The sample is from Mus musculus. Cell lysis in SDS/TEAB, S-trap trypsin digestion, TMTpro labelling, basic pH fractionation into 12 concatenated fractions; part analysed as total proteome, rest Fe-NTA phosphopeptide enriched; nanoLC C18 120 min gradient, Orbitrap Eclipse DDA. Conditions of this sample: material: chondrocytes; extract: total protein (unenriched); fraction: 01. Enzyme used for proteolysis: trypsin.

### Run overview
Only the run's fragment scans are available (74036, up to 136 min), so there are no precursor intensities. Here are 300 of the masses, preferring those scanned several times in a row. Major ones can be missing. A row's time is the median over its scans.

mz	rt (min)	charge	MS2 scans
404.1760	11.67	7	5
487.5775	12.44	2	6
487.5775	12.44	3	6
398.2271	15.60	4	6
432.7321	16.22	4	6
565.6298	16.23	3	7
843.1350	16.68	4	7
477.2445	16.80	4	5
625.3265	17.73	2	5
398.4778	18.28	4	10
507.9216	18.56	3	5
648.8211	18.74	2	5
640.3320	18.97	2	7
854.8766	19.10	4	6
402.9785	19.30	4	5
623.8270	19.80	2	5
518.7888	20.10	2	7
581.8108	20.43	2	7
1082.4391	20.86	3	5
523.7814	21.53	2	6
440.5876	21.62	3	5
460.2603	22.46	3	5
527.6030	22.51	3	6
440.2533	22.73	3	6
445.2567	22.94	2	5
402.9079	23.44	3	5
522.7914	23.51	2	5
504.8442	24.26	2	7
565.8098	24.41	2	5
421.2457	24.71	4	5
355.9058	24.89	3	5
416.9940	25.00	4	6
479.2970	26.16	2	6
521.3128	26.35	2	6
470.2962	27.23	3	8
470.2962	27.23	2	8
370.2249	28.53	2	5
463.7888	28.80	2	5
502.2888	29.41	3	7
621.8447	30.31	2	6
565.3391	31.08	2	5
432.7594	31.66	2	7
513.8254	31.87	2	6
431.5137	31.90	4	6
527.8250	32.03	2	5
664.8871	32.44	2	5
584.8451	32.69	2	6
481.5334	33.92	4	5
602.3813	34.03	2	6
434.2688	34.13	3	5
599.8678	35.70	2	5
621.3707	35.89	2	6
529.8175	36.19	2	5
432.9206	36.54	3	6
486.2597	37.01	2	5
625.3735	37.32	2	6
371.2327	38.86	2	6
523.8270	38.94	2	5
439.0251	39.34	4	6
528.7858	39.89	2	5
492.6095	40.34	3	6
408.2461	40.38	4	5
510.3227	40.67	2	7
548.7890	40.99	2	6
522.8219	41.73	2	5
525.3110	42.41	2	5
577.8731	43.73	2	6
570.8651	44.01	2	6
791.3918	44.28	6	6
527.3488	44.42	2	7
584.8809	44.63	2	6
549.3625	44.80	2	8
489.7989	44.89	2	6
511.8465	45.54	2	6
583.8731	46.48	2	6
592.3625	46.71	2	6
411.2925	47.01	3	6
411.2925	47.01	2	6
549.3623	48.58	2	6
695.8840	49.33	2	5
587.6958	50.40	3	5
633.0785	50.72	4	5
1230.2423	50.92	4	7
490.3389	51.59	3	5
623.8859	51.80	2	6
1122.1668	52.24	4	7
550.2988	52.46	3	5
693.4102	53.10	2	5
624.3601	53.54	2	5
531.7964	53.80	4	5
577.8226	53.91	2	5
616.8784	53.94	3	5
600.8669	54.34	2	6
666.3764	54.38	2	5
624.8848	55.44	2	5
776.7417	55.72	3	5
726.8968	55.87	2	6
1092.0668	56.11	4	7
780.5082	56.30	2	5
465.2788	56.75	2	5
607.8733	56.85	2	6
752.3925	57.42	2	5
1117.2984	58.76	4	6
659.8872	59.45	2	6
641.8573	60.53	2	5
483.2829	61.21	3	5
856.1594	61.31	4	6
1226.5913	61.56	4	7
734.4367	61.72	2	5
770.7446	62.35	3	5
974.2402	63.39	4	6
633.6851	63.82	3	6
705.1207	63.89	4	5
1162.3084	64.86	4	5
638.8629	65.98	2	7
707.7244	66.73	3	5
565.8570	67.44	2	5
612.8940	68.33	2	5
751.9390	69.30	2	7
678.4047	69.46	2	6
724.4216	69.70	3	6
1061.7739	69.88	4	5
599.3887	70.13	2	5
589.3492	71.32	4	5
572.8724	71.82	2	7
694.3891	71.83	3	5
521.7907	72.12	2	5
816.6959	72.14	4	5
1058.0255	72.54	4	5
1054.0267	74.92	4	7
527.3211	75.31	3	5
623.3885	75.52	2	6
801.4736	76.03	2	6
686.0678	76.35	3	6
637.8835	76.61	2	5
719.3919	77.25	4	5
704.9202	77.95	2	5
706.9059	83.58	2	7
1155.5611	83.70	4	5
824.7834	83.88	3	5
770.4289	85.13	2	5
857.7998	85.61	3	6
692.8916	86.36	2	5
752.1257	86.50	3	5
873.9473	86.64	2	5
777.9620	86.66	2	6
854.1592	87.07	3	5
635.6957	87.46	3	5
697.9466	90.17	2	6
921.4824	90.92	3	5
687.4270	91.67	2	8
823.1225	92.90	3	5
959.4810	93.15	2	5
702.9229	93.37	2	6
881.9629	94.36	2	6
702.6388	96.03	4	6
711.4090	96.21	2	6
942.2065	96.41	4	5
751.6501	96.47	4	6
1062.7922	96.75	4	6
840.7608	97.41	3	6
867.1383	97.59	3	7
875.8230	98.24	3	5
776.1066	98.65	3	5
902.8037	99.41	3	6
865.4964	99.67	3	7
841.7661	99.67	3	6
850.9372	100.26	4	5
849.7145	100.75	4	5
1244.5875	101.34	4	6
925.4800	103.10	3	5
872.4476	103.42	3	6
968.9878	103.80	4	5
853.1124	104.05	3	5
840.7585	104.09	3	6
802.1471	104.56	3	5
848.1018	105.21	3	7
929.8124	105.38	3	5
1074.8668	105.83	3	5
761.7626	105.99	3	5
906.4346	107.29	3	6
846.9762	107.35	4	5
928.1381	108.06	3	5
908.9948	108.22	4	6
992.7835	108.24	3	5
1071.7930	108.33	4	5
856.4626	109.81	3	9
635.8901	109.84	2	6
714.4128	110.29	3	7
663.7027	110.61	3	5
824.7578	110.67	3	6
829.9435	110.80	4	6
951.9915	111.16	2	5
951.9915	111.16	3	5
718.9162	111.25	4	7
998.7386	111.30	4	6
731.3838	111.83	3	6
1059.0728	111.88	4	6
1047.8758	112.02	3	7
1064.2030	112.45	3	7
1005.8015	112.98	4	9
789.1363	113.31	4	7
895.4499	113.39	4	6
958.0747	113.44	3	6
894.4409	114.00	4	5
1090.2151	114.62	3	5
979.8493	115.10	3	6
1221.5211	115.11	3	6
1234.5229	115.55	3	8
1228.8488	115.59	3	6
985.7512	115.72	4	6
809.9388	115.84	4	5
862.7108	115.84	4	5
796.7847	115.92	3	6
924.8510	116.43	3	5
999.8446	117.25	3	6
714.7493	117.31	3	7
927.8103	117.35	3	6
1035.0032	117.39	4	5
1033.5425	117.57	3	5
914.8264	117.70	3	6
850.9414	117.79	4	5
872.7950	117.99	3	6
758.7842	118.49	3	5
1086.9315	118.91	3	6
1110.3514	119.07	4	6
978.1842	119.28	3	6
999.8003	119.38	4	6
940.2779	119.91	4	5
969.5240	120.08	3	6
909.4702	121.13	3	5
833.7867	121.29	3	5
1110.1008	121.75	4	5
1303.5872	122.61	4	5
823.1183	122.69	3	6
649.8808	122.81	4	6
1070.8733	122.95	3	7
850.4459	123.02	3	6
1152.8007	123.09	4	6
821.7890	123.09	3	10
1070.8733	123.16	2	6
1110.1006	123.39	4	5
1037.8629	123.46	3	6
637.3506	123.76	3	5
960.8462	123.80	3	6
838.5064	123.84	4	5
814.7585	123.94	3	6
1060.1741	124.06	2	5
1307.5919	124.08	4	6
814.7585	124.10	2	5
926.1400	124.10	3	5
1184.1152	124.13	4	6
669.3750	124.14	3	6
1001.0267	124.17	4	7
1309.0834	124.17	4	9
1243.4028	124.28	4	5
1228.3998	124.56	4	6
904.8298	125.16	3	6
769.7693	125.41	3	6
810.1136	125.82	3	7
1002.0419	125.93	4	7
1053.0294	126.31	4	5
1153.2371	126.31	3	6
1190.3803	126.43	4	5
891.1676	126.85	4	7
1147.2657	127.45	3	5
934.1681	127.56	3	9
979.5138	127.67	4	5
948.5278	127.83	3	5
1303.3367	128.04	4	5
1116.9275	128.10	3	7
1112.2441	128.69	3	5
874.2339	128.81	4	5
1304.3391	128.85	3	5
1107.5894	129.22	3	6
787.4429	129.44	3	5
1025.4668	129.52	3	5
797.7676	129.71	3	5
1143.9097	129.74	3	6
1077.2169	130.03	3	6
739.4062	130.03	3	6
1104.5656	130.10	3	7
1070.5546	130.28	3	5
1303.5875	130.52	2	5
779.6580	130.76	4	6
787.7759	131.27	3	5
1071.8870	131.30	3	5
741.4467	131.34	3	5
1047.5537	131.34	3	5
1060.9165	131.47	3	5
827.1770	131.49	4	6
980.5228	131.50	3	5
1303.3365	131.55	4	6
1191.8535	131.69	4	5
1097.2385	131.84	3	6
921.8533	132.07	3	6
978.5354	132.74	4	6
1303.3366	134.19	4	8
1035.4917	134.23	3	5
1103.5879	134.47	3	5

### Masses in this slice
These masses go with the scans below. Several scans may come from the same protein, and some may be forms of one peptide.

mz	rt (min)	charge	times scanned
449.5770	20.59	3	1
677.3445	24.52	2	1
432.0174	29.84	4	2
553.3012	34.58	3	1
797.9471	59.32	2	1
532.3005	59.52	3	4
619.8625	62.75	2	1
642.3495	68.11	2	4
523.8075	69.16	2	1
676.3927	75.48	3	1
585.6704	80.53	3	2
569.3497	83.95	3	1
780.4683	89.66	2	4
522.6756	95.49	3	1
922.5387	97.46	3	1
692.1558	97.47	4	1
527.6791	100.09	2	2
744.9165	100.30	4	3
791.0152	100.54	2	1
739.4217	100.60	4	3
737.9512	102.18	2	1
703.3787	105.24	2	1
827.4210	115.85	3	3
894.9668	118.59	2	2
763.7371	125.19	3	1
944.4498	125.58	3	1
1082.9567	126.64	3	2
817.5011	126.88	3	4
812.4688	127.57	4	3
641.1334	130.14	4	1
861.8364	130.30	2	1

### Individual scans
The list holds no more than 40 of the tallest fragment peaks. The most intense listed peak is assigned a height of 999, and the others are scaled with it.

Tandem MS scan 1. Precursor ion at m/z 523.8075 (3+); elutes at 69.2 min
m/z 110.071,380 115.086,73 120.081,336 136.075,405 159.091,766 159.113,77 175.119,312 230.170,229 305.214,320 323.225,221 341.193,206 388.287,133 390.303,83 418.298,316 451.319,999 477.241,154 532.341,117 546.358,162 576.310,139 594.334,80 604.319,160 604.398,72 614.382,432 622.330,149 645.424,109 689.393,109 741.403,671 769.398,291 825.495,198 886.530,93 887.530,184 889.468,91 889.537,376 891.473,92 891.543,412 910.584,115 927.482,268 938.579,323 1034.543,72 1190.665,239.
Putative IDs: not identified

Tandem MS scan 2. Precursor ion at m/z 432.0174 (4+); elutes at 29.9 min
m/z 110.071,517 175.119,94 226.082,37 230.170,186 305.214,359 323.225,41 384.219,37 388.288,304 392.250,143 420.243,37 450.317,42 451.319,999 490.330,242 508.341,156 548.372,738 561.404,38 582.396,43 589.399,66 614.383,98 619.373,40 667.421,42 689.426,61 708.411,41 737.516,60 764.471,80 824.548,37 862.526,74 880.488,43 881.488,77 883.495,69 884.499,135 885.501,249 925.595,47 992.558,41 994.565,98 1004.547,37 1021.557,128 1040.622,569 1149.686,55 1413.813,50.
Putative IDs:
1. (tmtpro)-K(tmtpro)STDHPK(tmtpro), confident, 99%
Explained peaks:
mz,ion
451.319,y1 +K(tmtpro)
548.372,y2 +P
737.516,b1 +(tmtpro)-K(tmtpro)
824.548,b2 +S
925.595,b3 +T
1040.622,b4 +D
667.421,y3-H2O
883.495,y5-H2O
110.071,H immonium
305.214,whole tag

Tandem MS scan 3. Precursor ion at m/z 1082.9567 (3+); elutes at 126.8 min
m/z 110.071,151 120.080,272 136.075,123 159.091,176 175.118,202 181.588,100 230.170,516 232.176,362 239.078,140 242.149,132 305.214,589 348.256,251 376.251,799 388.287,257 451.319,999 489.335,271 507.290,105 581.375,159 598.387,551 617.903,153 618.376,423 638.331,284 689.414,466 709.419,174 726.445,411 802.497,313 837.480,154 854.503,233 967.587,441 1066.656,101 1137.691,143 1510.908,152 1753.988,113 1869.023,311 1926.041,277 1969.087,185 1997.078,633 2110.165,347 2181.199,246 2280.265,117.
Putative IDs:
1. (tmtpro)-AIEALK(tmtpro)EFNEDGALAVLQQFK(tmtpro), confident, 99%
Explained peaks:
mz,ion
451.319,y1 +K(tmtpro)
598.387,y2 +F
726.445,y3 +Q
854.503,y4 +Q
967.587,y5 +L
1066.656,y6 +V
1137.691,y7 +A
376.251,b1 +(tmtpro)-A
489.335,b2 +I
618.376,b3 +E
689.414,b4 +A
802.497,b5 +L
617.903,b6²⁺ +K(tmtpro)
1510.908,b8 +EF
1753.988,b10 +NE
1869.023,b11 +D
1926.041,b12 +G
1997.078,b13 +A
2110.165,b14 +L
2181.199,b15 +A
2280.265,b16 +V
709.419,y3-NH3
837.480,y4-NH3
348.256,a1
1969.087,a13
242.149,int. LQ
120.080,F immonium
305.214,whole tag

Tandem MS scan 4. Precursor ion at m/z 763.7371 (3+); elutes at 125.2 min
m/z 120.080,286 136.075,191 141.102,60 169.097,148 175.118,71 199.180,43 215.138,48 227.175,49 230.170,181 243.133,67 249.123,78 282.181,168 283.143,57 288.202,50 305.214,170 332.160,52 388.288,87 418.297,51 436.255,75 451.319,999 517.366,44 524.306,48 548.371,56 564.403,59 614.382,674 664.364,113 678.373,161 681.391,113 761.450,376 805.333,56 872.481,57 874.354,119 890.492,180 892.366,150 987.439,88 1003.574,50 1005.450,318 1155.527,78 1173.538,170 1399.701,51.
Putative IDs:
1. IGDQEFDSLPALLEFYK(tmtpro), confident, 99%
Explained peaks:
mz,ion
451.319,y1 +K(tmtpro)
614.382,y2 +Y
761.450,y3 +F
890.492,y4 +E
1003.574,y5 +L
805.333,b7
892.366,b8 +S
1005.450,b9 +L
1173.538,b11 +PA
1399.701,b13 +LL
872.481,y4-H2O
874.354,b8-H2O
987.439,b9-H2O
1155.527,b11-H2O
141.102,int. PA-CO
169.097,int. PA
199.180,int. LL-CO
215.138,int. LE-CO
227.175,int. LL
243.133,int. LE
282.181,int. LPA
524.306,int. PALLE
120.080,F immonium
136.075,Y immonium
305.214,whole tag

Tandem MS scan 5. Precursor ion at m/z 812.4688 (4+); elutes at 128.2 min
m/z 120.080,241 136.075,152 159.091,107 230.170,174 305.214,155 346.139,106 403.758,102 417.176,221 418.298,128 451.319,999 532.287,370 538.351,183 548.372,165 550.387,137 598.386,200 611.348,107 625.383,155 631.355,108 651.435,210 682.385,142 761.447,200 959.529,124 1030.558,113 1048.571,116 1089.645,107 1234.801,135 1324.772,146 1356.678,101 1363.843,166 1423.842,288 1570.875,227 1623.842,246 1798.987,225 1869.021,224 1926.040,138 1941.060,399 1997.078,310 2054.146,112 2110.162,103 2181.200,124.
The same neutral mass as scan 3, at another charge. The peaks in common include scan 3's b11, b12, b13, b14, b15, y1 and y2.
Putative IDs:
1. (tmtpro)-AIEALK(tmtpro)EFNEDGALAVLQQFK(tmtpro), probable, 90%
Explained peaks:
mz,ion
451.319,y1 +K(tmtpro)
598.386,y2 +F
1234.801,b6
1363.843,b7 +E
1869.021,b11
1926.040,b12 +G
1997.078,b13 +A
2110.162,b14 +L
2181.200,b15 +A
120.080,F immonium
305.214,whole tag

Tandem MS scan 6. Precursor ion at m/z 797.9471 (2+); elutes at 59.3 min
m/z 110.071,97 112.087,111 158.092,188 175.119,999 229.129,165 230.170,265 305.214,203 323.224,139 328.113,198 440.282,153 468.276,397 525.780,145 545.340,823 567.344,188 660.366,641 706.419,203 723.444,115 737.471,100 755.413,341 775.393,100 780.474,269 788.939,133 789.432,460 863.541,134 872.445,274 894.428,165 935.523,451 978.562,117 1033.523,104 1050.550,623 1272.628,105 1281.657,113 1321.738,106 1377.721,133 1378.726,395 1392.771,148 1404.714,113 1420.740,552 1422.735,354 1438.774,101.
Putative IDs:
1. (tmtpro)-YVRPDDVSLAR, confident, 99%
Explained peaks:
mz,ion
175.119,y1 +R
545.340,y5
660.366,y6 +D
775.393,y7 +D
872.445,y8 +P
468.276,b1 +(tmtpro)-Y
567.344,b2 +V
723.444,b3 +R
935.523,b5 +PD
1050.550,b6 +D
525.780,b6²⁺
158.092,y1-NH3
229.129,y2-NH3
706.419,b3-NH3
1033.523,b6-NH3
440.282,a1
788.939,p-H2O²⁺
789.432,p-NH3²⁺
328.113,int. PDD
112.087,R-NH3 immonium
305.214,whole tag

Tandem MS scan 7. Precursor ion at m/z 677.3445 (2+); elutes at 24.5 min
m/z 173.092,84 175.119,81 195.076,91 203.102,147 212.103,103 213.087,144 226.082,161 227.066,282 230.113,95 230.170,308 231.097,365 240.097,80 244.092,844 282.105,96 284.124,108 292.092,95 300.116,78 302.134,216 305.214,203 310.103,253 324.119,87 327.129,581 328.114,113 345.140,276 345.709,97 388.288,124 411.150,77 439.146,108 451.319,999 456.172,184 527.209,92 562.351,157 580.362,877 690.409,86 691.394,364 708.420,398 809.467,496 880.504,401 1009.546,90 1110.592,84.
Putative IDs:
1. DQTEATQEK(tmtpro), confident, 99%
Explained peaks:
mz,ion
451.319,y1 +K(tmtpro)
580.362,y2 +E
708.420,y3 +Q
809.467,y4 +T
880.504,y5 +A
1009.546,y6 +E
1110.592,y7 +T
244.092,b2 +DQ
345.140,b3 +T
562.351,y2-H2O
690.409,y3-H2O
691.394,y3-NH3
226.082,b2-H2O
227.066,b2-NH3
327.129,b3-H2O
328.114,b3-NH3
456.172,b4-H2O
527.209,b5-H2O
173.092,int. AT
203.102,int. TE-CO
212.103,int. QT-H2O
213.087,int. TE-H2O
230.113,int. QT
231.097,int. TE
284.124,int. TEA-H2O
302.134,int. TEA
305.214,whole tag

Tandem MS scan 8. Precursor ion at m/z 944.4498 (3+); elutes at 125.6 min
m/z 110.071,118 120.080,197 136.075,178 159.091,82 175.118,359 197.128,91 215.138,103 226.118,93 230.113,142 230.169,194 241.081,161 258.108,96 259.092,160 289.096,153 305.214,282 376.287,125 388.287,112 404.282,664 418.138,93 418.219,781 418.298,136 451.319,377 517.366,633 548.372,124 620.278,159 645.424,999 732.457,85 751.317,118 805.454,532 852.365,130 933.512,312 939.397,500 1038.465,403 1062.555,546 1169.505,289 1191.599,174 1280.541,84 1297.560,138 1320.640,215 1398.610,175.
Putative IDs:
1. (tmtpro)-VLQC(cam)QEEELTQMVSTMSDGWR, confident, 99%
Explained peaks:
mz,ion
175.118,y1 +R
418.219,y3 +GW
620.278,y5 +SD
751.317,y6 +M
852.365,y7 +T
939.397,y8 +S
1038.465,y9 +V
1169.505,y10 +M
1297.560,y11 +Q
1398.610,y12 +T
404.282,b1 +(tmtpro)-V
517.366,b2 +L
645.424,b3 +Q
805.454,b4 +C(cam)
933.512,b5 +Q
1062.555,b6 +E
1191.599,b7 +E
1320.640,b8 +E
1280.541,y11-NH3
376.287,a1
197.128,int. LT-H2O
215.138,int. LT
230.113,int. TQ
241.081,int. EE-H2O
258.108,int. QE
259.092,int. EE
289.096,int. QC(cam)
418.138,int. C(cam)QE
159.091,W immonium
305.214,whole tag

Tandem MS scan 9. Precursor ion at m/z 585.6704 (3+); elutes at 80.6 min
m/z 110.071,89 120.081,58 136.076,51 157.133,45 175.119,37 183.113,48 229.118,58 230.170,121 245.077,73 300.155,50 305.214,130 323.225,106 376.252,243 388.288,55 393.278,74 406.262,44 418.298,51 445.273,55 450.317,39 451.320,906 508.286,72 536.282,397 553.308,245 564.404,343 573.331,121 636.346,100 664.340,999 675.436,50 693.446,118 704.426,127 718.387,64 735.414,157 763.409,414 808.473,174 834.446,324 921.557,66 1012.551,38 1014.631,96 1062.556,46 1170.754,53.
Putative IDs:
1. (tmtpro)-AC(cam)QVALDEIK(tmtpro), confident, 99%
Explained peaks:
mz,ion
451.320,y1 +K(tmtpro)
564.404,y2 +I
693.446,y3 +E
808.473,y4 +D
921.557,y5 +L
376.252,b1 +(tmtpro)-A
536.282,b2 +C(cam)
664.340,b3 +Q
763.409,b4 +V
834.446,b5 +A
1062.556,b7 +LD
675.436,y3-H2O
508.286,a2
636.346,a3
735.414,a4
229.118,int. LD
245.077,int. DE
300.155,int. ALD
305.214,whole tag

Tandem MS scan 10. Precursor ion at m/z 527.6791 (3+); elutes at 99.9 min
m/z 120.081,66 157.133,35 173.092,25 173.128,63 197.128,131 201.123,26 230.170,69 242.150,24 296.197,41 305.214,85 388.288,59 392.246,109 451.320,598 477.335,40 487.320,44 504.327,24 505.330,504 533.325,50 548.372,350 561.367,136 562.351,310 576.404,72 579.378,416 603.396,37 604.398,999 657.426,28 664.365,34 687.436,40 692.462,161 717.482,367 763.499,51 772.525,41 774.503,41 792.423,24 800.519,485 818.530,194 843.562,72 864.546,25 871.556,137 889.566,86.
Putative IDs:
1. (tmtpro)-SLVLTALQK(tmtpro), confident, 99%
Explained peaks:
mz,ion
451.320,y1 +K(tmtpro)
579.378,y2 +Q
692.462,y3 +L
763.499,y4 +A
864.546,y5 +T
392.246,b1 +(tmtpro)-S
505.330,b2 +L
604.398,b3 +V
717.482,b4 +L
818.530,b5 +T
889.566,b6 +A
561.367,y2-H2O
562.351,y2-NH3
487.320,b2-H2O
800.519,b5-H2O
871.556,b6-H2O
477.335,a2
576.404,a3
173.092,int. TA
242.150,int. LQ
305.214,whole tag

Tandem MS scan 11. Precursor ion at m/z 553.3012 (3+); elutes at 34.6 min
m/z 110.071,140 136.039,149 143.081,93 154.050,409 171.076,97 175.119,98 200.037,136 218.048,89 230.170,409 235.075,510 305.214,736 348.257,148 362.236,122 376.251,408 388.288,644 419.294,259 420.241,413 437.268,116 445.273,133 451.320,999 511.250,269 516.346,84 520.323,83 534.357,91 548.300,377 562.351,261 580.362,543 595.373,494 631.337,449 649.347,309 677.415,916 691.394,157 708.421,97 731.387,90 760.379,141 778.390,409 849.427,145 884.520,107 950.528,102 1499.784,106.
Against scan 7, this peptide measures about 304.21 Da heavier. The peaks in common include scan 7's y1, y2 and y3. Shifted by that mass: scan 7's b2 to 548.300, b3 to 649.347.
Putative IDs:
1. (tmtpro)-DQTEATQEK(tmtpro), confident, 99%
Explained peaks:
mz,ion
451.320,y1 +K(tmtpro)
580.362,y2 +E
708.421,y3 +Q
420.241,b1 +(tmtpro)-D
548.300,b2 +Q
649.347,b3 +T
778.390,b4 +E
849.427,b5 +A
562.351,y2-H2O
691.394,y3-NH3
631.337,b3-H2O
760.379,b4-H2O
305.214,whole tag

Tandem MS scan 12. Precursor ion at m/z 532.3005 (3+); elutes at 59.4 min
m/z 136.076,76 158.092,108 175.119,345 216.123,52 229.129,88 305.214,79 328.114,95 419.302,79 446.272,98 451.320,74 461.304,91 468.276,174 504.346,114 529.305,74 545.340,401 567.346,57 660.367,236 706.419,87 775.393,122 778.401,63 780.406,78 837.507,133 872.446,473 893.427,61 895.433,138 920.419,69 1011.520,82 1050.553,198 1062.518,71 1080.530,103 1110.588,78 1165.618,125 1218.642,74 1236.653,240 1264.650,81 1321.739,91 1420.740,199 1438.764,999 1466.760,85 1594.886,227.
Same neutral mass as scan 6, in a different charge state and at about the same time. Recurring here: that scan's b1, b2, b6, y1, y5, y6, y7 and y8.
Putative IDs:
1. (tmtpro)-YVRPDDVSLAR, confident, 99%
Explained peaks:
mz,ion
175.119,y1 +R
446.272,y4 +SLA
545.340,y5 +V
660.367,y6 +D
775.393,y7 +D
872.446,y8 +P
468.276,b1 +(tmtpro)-Y
567.346,b2 +V
1050.553,b6
1236.653,b8 +VS
158.092,y1-NH3
229.129,y2-NH3
1011.520,y9-NH3
1110.588,y10-NH3
706.419,b3-NH3
1218.642,b8-H2O
1594.886,p
328.114,int. PDD
136.076,Y immonium
305.214,whole tag

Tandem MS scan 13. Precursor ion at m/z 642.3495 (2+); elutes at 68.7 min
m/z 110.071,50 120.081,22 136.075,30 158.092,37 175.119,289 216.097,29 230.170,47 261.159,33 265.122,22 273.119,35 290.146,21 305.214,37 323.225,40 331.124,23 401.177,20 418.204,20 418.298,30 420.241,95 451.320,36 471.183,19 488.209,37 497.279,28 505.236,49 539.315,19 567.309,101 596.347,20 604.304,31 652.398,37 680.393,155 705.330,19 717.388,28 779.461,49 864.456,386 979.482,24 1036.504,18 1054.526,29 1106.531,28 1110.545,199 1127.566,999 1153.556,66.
Putative IDs:
1. (tmtpro)-DFLVSQDR, confident, 99%
Explained peaks:
mz,ion
175.119,y1 +R
290.146,y2 +D
418.204,y3 +Q
505.236,y4 +S
604.304,y5 +V
717.388,y6 +L
864.456,y7 +F
420.241,b1 +(tmtpro)-D
567.309,b2 +F
680.393,b3 +L
779.461,b4 +V
158.092,y1-NH3
273.119,y2-NH3
401.177,y3-NH3
488.209,y4-NH3
539.315,a2
652.398,a3
216.097,int. SQ
261.159,int. FL
331.124,int. SQD
120.081,F immonium
305.214,whole tag

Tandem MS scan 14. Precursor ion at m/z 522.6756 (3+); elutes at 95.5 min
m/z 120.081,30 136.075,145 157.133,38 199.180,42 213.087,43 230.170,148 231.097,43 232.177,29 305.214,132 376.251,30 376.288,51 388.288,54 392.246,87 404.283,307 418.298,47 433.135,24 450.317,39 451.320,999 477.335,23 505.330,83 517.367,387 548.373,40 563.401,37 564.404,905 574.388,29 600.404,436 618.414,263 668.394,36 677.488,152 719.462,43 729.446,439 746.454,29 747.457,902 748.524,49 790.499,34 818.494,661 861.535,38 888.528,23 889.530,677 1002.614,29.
Putative IDs:
1. (tmtpro)-VITEAAILK(tmtpro), confident, 99%
Explained peaks:
mz,ion
451.320,y1 +K(tmtpro)
564.404,y2 +L
677.488,y3 +I
748.524,y4 +A
404.283,b1 +(tmtpro)-V
517.367,b2 +I
618.414,b3 +T
747.457,b4 +E
818.494,b5 +A
889.530,b6 +A
1002.614,b7 +I
600.404,b3-H2O
729.446,b4-H2O
376.288,a1
719.462,a4
790.499,a5
861.535,a6
213.087,int. TE-H2O
231.097,int. TE
305.214,whole tag

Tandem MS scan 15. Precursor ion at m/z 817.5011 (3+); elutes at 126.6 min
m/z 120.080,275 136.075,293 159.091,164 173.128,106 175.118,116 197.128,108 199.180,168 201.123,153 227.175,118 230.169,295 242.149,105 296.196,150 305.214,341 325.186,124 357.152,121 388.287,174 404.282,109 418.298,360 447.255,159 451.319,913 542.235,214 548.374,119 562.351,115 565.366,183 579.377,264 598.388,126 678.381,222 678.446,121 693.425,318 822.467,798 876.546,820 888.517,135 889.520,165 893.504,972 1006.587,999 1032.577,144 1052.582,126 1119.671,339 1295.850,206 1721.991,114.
Putative IDs:
1. (tmtpro)-IFQEALIQITLPTVQK(tmtpro), confident, 99%
Explained peaks:
mz,ion
451.319,y1 +K(tmtpro)
579.377,y2 +Q
678.446,y3 +V
876.546,y5 +PT
418.298,b1 +(tmtpro)-I
565.366,b2 +F
693.425,b3 +Q
822.467,b4 +E
893.504,b5 +A
1006.587,b6 +L
1119.671,b7 +I
562.351,y2-NH3
173.128,int. TV-CO
199.180,int. LI-CO
201.123,int. TV
227.175,int. LI
242.149,int. IQ
120.080,F immonium
305.214,whole tag

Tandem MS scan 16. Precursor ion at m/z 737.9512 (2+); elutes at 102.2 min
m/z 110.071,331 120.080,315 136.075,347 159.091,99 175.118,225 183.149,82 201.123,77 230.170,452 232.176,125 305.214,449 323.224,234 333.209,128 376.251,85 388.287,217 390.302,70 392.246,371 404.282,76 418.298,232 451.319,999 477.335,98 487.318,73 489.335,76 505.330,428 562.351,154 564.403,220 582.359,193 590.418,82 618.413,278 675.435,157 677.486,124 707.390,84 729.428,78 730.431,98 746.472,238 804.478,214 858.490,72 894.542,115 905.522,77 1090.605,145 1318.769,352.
Putative IDs:
1. (tmtpro)-SLIQFMK(tmtpro), confident, 99%
Explained peaks:
mz,ion
451.319,y1 +K(tmtpro)
582.359,y2 +M
729.428,y3 +F
392.246,b1 +(tmtpro)-S
505.330,b2 +L
618.413,b3 +I
746.472,b4 +Q
487.318,b2-H2O
477.335,a2
590.418,a3
120.080,F immonium
305.214,whole tag

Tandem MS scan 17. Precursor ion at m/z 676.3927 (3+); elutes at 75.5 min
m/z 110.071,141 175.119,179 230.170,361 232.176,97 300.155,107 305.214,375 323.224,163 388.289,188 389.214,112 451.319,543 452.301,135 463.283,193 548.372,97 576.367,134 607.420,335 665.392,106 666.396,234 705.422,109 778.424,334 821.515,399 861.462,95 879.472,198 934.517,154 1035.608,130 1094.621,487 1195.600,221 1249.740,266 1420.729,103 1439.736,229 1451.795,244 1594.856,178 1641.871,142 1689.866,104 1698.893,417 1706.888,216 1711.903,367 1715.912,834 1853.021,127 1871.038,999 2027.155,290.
Putative IDs:
1. (tmtpro)-GTISDTIVDVDRK(tmtpro), confident, 99%
Explained peaks:
mz,ion
451.319,y1 +K(tmtpro)
607.420,y2 +R
821.515,y4 +VD
1035.608,y6 +VD
1249.740,y8 +TI
1451.795,y10 +SD
463.283,b2 +(tmtpro)-GT
576.367,b3 +I
778.424,b5 +SD
879.472,b6 +T
705.422,y3-NH3
861.462,b6-H2O
548.372,a3
2027.155,p
305.214,whole tag

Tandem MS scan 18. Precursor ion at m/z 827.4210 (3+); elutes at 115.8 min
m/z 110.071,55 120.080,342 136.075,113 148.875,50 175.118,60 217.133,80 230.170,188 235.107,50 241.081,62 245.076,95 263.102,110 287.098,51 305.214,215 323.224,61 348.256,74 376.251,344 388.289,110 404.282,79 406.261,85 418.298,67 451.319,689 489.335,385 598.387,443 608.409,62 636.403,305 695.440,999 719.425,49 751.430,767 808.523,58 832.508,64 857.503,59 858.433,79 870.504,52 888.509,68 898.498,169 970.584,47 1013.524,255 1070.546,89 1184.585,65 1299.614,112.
Putative IDs:
1. (tmtpro)-ALFDFN(deam)GNDEEDLPFK(tmtpro), confident, 99%
Explained peaks:
mz,ion
451.319,y1 +K(tmtpro)
598.387,y2 +F
695.440,y3 +P
808.523,y4 +L
376.251,b1 +(tmtpro)-A
489.335,b2 +L
636.403,b3 +F
751.430,b4 +D
898.498,b5 +F
1013.524,b6 +N(deam)
1070.546,b7 +G
1184.585,b8 +N
1299.614,b9 +D
348.256,a1
608.409,a3
870.504,a5
235.107,int. FD-CO
245.076,int. DE
263.102,int. FD
287.098,int. N(deam)GN
120.080,F immonium
305.214,whole tag

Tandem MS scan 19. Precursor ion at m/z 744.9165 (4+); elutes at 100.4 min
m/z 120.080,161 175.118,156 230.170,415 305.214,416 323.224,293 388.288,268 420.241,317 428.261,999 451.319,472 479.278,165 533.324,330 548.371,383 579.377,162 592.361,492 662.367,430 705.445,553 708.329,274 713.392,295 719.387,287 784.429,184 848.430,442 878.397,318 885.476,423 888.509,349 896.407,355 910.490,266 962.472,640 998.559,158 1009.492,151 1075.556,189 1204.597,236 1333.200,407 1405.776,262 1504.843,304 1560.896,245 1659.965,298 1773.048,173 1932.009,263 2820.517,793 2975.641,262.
Putative IDs:
1. (tmtpro)-DLEGENIEIVFAK(tmtpro)PPDQK(tmtpro) plus a sodium ion in place of a proton (+21.982 Da), site not determined, probable, 90%
Explained peaks:
mz,ion
451.319,y1 +K(tmtpro)
579.377,y2 +Q
910.490,y5 +PPD(na)
1560.896,y8 +FAK(tmtpro)
1659.965,y9 +V
1773.048,y10 +I
420.241,b1 +(tmtpro)-D
533.324,b2 +L
662.367,b3 +E
719.387,b4 +G
848.430,b5 +E
962.472,b6 +N
1075.556,b7 +I
1204.597,b8 +E
120.080,F immonium
305.214,whole tag

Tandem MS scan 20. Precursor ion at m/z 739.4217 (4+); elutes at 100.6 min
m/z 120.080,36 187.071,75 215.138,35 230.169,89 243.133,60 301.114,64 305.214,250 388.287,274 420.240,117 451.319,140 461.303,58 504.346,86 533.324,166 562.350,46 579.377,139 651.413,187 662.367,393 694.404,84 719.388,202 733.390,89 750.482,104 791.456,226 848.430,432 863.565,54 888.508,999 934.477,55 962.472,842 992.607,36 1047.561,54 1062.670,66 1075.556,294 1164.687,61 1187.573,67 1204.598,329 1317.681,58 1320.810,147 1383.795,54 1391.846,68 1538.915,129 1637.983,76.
Compared with scan 19, this peptide measures about 21.98 Da lighter. The peaks in common include scan 19's b3, b4, b5, b6, b7, b8, y1 and y2. Moved by the same mass: that scan's y5 to 888.508, y8 to 1538.915, y9 to 1637.983.
Putative IDs:
1. (tmtpro)-DLEGENIEIVFAK(tmtpro)PPDQK(tmtpro), confident, 99%
Explained peaks:
mz,ion
451.319,y1 +K(tmtpro)
579.377,y2 +Q
694.404,y3 +D
791.456,y4 +P
888.508,y5 +P
1320.810,y6 +K(tmtpro)
1391.846,y7 +A
1538.915,y8 +F
1637.983,y9 +V
420.240,b1 +(tmtpro)-D
533.324,b2 +L
662.367,b3 +E
719.388,b4 +G
848.430,b5 +E
962.472,b6 +N
1075.556,b7 +I
1204.598,b8 +E
1317.681,b9 +I
562.350,y2-NH3
1187.573,b8-NH3
934.477,a6
1047.561,a7
187.071,int. EG
215.138,int. LE-CO
243.133,int. LE
301.114,int. GEN
504.346,int. AK(tmtpro)
651.413,int. FAK(tmtpro)
750.482,int. VFAK(tmtpro)
120.080,F immonium
305.214,whole tag

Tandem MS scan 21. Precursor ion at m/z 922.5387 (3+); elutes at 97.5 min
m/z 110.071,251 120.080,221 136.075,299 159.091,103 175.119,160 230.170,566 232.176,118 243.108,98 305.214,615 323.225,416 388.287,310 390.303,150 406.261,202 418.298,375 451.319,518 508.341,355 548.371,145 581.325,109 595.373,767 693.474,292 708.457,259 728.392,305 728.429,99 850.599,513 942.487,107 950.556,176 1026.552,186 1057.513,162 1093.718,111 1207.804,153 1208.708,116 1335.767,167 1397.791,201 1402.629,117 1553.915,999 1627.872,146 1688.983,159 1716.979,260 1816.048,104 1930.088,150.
Putative IDs:
1. (tmtpro)-LK(tmtpro)PFLGSSDYVNQISGK(tmtpro), confident, 99%
Explained peaks:
mz,ion
451.319,y1 +K(tmtpro)
508.341,y2 +G
595.373,y3 +S
708.457,y4 +I
950.556,y6 +NQ
418.298,b1 +(tmtpro)-L
850.599,b2 +K(tmtpro)
1207.804,b5 +PFL
1553.915,b9
1716.979,b10 +Y
1816.048,b11 +V
1930.088,b12 +N
390.303,a1
1688.983,a10
243.108,int. NQ
120.080,F immonium
136.075,Y immonium
305.214,whole tag

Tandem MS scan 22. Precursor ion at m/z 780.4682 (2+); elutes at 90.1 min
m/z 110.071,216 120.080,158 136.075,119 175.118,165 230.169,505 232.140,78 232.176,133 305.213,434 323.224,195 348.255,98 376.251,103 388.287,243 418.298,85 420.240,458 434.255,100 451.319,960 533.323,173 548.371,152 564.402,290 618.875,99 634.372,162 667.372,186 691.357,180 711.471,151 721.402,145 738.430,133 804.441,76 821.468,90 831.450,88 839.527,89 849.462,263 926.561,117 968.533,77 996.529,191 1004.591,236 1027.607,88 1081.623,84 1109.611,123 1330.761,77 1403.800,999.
Putative IDs:
1. (tmtpro)-DLTSQFLK(tmtpro), confident, 99%
Explained peaks:
mz,ion
451.319,y1 +K(tmtpro)
564.402,y2 +L
711.471,y3 +F
839.527,y4 +Q
926.561,y5 +S
1027.607,y6 +T
420.240,b1 +(tmtpro)-D
533.323,b2 +L
634.372,b3 +T
721.402,b4 +S
849.462,b5 +Q
996.529,b6 +F
1109.611,b7 +L
831.450,b5-H2O
821.468,a5
968.533,a6
1081.623,a7
120.080,F immonium
305.213,whole tag

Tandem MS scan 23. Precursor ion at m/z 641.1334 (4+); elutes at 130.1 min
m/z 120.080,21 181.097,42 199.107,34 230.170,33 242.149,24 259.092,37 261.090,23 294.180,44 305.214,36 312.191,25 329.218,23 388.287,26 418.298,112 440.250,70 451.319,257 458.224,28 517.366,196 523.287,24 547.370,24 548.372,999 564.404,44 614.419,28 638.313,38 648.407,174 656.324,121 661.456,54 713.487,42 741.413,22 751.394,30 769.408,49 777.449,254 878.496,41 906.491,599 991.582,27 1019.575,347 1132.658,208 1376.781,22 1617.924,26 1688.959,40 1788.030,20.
Putative IDs:
1. (tmtpro)-LVMEELLPTLQTDLLPK(tmtpro), confident, 99%
Explained peaks:
mz,ion
451.319,y1 +K(tmtpro)
548.372,y2 +P
661.456,y3 +L
418.298,b1 +(tmtpro)-L
517.366,b2 +V
648.407,b3 +M
777.449,b4 +E
906.491,b5 +E
1019.575,b6 +L
1132.658,b7 +L
878.496,a5
991.582,a6
181.097,int. PT-H2O
199.107,int. PT
242.149,int. LQ
259.092,int. EE
261.090,int. ME
294.180,int. LPT-H2O
312.191,int. LPT
440.250,int. PTLQ
458.224,int. LQTD
656.324,int. PTLQTD
305.214,whole tag

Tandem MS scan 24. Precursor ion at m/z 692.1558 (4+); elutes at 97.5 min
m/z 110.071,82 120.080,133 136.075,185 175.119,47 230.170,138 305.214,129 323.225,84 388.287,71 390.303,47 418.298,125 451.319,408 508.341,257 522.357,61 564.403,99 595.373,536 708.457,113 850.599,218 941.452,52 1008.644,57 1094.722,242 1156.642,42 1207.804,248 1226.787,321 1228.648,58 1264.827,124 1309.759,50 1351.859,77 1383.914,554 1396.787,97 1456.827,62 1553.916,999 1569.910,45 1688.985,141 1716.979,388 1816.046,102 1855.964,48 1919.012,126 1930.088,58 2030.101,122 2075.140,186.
The same neutral mass as scan 21, in a different charge state and at about the same time. The peaks in common include scan 21's b9, b10, b11, b12, y1, y2, y3 and y4.
Putative IDs:
1. (tmtpro)-LK(tmtpro)PFLGSSDYVNQISGK(tmtpro), confident, 99%
Explained peaks:
mz,ion
451.319,y1 +K(tmtpro)
508.341,y2 +G
595.373,y3 +S
708.457,y4 +I
418.298,b1 +(tmtpro)-L
850.599,b2 +K(tmtpro)
1094.722,b4 +PF
1207.804,b5 +L
1264.827,b6 +G
1351.859,b7 +S
1553.916,b9 +SD
1716.979,b10 +Y
1816.046,b11 +V
1930.088,b12 +N
390.303,a1
1688.985,a10
120.080,F immonium
136.075,Y immonium
305.214,whole tag

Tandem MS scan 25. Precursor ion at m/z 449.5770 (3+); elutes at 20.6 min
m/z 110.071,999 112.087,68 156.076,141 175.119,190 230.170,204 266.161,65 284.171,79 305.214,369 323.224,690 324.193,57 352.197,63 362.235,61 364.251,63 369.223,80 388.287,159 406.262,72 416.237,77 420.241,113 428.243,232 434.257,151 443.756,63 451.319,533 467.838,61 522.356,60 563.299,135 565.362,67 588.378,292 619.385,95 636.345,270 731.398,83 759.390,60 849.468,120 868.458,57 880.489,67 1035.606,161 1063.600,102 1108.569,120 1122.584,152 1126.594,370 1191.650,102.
Putative IDs:
1. (tmtpro)-EGRPSM(ox)PPR, probable, 90%
Explained peaks:
mz,ion
175.119,y1 +R
369.223,y3 +PP
434.257,b1 +(tmtpro)-E
324.193,b3²⁺ +GR
416.237,b5²⁺ +PS
352.197,y3-NH3
636.345,y6-CH4SO
849.468,y8-CH4SO
406.262,a1
619.385,a3
428.243,p-CH4SO³⁺
112.087,R-NH3 immonium
305.214,whole tag

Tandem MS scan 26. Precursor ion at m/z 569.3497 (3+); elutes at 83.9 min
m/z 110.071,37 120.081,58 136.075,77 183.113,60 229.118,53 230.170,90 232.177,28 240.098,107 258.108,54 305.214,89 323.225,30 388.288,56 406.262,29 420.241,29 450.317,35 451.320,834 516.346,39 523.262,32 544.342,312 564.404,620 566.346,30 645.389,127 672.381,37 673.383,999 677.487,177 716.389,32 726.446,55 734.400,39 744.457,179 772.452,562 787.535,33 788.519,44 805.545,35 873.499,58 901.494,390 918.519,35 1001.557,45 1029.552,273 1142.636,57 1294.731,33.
Putative IDs:
1. (tmtpro)-EPAGLEQILK(tmtpro), confident, 99%
Explained peaks:
mz,ion
451.320,y1 +K(tmtpro)
564.404,y2 +L
677.487,y3 +I
805.545,y4 +Q
772.452,b5
901.494,b6 +E
1029.552,b7 +Q
1142.636,b8 +I
787.535,y4-H2O
788.519,y4-NH3
544.342,y7-NH3²⁺
406.262,a1
744.457,a5
873.499,a6
1001.557,a7
240.098,int. EQ-H2O
258.108,int. EQ
305.214,whole tag

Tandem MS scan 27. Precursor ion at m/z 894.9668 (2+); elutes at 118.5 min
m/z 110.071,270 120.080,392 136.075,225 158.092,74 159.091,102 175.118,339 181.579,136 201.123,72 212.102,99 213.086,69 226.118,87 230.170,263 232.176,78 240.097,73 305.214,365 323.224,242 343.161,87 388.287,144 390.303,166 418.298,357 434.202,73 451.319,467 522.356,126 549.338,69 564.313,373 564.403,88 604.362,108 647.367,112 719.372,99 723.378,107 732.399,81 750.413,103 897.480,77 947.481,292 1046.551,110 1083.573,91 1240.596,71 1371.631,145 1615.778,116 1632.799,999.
Putative IDs:
1. (tmtpro)-IMNSFVNDIFER, confident, 99%
Explained peaks:
mz,ion
175.118,y1 +R
564.313,y4 +IFE
1240.596,y10
1371.631,y11 +M
418.298,b1 +(tmtpro)-I
549.338,b2 +M
750.413,b4 +NS
897.480,b5 +F
158.092,y1-NH3
434.202,y3-NH3
732.399,b4-H2O
390.303,a1
343.161,int. NDI
120.080,F immonium
305.214,whole tag

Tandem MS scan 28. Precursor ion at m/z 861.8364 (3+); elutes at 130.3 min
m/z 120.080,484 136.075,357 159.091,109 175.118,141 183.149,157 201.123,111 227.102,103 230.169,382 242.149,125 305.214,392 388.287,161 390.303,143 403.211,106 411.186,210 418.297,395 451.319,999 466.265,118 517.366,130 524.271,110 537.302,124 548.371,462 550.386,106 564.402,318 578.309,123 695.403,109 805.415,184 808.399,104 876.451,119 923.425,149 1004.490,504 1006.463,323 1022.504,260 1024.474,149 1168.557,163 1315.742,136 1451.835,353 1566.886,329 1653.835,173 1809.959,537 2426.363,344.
Putative IDs:
1. (tmtpro)-LVMEELLPTLQTDLLPK(tmtpro) plus a sodium ion in place of a proton (+21.982 Da), site not determined, possible, 40%
Explained peaks:
mz,ion
451.319,y1 +K(tmtpro)
548.371,y2 +P
1451.835,y10
418.297,b1 +(tmtpro)-L
517.366,b2 +V
1809.959,b13
390.303,a1
305.214,whole tag

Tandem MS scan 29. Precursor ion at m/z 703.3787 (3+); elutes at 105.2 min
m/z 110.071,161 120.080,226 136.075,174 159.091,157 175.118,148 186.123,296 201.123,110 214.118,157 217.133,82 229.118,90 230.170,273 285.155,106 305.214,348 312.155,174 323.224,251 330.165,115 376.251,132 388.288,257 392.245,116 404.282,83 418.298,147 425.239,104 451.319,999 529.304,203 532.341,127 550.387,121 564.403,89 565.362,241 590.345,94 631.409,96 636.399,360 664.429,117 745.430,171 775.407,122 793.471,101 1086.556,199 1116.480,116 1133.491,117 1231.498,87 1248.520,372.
Putative IDs:
1. (tmtpro)-SHPFFTPVDWAELTR via the M+1 peak, possible, 50%
Explained peaks:
mz,ion
175.118,y1 +R
775.407,y6
1086.556,y9 +PVD
392.245,b1 +(tmtpro)-S
529.304,b2 +H
186.123,y3-H2O²⁺
312.155,int. PVD
110.071,H immonium
120.080,F immonium
159.091,W immonium
305.214,whole tag

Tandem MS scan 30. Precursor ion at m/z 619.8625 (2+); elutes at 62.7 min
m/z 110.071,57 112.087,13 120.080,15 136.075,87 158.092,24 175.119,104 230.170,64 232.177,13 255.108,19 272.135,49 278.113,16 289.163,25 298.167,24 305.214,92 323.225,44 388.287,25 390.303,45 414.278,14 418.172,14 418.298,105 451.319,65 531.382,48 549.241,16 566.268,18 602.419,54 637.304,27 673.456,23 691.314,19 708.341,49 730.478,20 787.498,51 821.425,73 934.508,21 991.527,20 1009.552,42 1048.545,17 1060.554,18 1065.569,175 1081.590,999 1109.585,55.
Putative IDs:
1. (tmtpro)-LIAAGGYNR, confident, 99%
Explained peaks:
mz,ion
175.119,y1 +R
289.163,y2 +N
566.268,y5 +GGY
637.304,y6 +A
708.341,y7 +A
821.425,y8 +I
418.298,b1 +(tmtpro)-L
531.382,b2 +I
602.419,b3 +A
673.456,b4 +A
730.478,b5 +G
787.498,b6 +G
158.092,y1-NH3
272.135,y2-NH3
549.241,y5-NH3
691.314,y7-NH3
390.303,a1
278.113,int. GGY
112.087,R-NH3 immonium
136.075,Y immonium
305.214,whole tag

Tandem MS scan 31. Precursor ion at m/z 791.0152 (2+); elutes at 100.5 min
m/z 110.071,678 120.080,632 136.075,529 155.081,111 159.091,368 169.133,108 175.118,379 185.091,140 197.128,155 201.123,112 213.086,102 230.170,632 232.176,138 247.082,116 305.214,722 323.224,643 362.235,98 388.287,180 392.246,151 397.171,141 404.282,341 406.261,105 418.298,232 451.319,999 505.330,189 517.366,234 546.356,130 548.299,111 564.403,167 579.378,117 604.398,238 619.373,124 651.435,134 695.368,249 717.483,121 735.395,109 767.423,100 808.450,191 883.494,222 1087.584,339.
Same neutral mass as scan 10, in a different charge state. The peaks in common include scan 10's b1, b2, b3, b4, y1 and y2.
Putative IDs:
1. (tmtpro)-SLVLTALQK(tmtpro), confident, 99%
Explained peaks:
mz,ion
451.319,y1 +K(tmtpro)
579.378,y2 +Q
392.246,b1 +(tmtpro)-S
505.330,b2 +L
604.398,b3 +V
717.483,b4 +L
305.214,whole tag

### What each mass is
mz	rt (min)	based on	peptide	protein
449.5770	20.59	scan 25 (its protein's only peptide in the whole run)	(tmtpro)-EGRPSM(ox)PPR	Rps6kc1 (rests on one peptide)
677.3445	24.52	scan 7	DQTEATQEK(tmtpro)	Osbpl8
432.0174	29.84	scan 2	(tmtpro)-K(tmtpro)STDHPK(tmtpro)	H1-0
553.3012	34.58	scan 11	(tmtpro)-DQTEATQEK(tmtpro)	Osbpl8
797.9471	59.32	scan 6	(tmtpro)-YVRPDDVSLAR	Ipo4
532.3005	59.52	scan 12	(tmtpro)-YVRPDDVSLAR	Ipo4
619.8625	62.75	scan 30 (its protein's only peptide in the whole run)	(tmtpro)-LIAAGGYNR	Ivns1abp (rests on one peptide)
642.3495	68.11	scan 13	(tmtpro)-DFLVSQDR	Mesd
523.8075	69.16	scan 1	unknown	-
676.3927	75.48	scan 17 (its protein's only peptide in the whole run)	(tmtpro)-GTISDTIVDVDRK(tmtpro)	Dhrs7b (rests on one peptide)
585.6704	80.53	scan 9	(tmtpro)-AC(cam)QVALDEIK(tmtpro)	Arfgef2
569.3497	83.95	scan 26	(tmtpro)-EPAGLEQILK(tmtpro)	Ipo4
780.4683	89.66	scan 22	(tmtpro)-DLTSQFLK(tmtpro)	Niban1
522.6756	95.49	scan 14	(tmtpro)-VITEAAILK(tmtpro)	Niban1
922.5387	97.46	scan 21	(tmtpro)-LK(tmtpro)PFLGSSDYVNQISGK(tmtpro)	Osbpl8
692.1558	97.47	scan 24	(tmtpro)-LK(tmtpro)PFLGSSDYVNQISGK(tmtpro)	Osbpl8
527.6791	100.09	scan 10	(tmtpro)-SLVLTALQK(tmtpro)	Ipo4
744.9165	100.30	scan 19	(tmtpro)-DLEGENIEIVFAK(tmtpro)PPDQK(tmtpro) with a sodium ion in place of a proton (+21.982 Da) (unlocalised)	Syncrip
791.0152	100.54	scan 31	(tmtpro)-SLVLTALQK(tmtpro)	Ipo4
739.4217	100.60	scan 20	(tmtpro)-DLEGENIEIVFAK(tmtpro)PPDQK(tmtpro)	Syncrip
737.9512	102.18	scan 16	(tmtpro)-SLIQFMK(tmtpro)	Cpd
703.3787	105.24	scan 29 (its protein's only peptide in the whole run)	(tmtpro)-SHPFFTPVDWAELTR via the M+1 peak (uncertain)	Rps6kc1, if the peptide is right (rests on one peptide)
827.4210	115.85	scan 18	(tmtpro)-ALFDFN(deam)GNDEEDLPFK(tmtpro)	Crk
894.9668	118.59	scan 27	(tmtpro)-IMNSFVNDIFER	H2bc4 (or a close relative)
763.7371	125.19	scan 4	IGDQEFDSLPALLEFYK(tmtpro)	Crk
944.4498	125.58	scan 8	(tmtpro)-VLQC(cam)QEEELTQMVSTMSDGWR	Kctd17
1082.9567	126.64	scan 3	(tmtpro)-AIEALK(tmtpro)EFNEDGALAVLQQFK(tmtpro)	Syncrip
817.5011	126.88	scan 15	(tmtpro)-IFQEALIQITLPTVQK(tmtpro)	Niban1
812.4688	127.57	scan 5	(tmtpro)-AIEALK(tmtpro)EFNEDGALAVLQQFK(tmtpro)	Syncrip
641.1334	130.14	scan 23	(tmtpro)-LVMEELLPTLQTDLLPK(tmtpro)	Niban1
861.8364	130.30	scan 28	(tmtpro)-LVMEELLPTLQTDLLPK(tmtpro) with a sodium ion in place of a proton (+21.982 Da) (unlocalised) (only a guess)	Niban1, if the peptide is right

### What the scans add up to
- Scans 3, 5, 19 and 20: 2 peptides of Heterogeneous nuclear ribonucleoprotein Q (Syncrip, Q7TMK9). These scans cover residues 61-81 and 395-412 of its 623 residues.
- Scans 4 and 18: 2 peptides of Adapter molecule crk (Crk, Q64010). These scans cover residues 89-105 and 139-154 of its 304 residues.
- Scans 6, 10, 12, 26 and 31: 3 peptides of Importin-4 (Ipo4, Q8VI75). These scans cover residues 2-11, 82-90 and 190-200 of its 1082 residues.
- Scans 7, 11, 21 and 24: 2 peptides of Oxysterol-binding protein-related protein 8 (Osbpl8, B9EJ86). These scans cover residues 608-624 and 698-706 of its 889 residues.
- Scans 14, 15, 22 and 23: 4 peptides of Protein Niban 1 (Niban1, Q3UW53). These scans cover residues 53-60, 243-259, 494-509 and 555-563 of its 926 residues. Scan 28 may belong here too.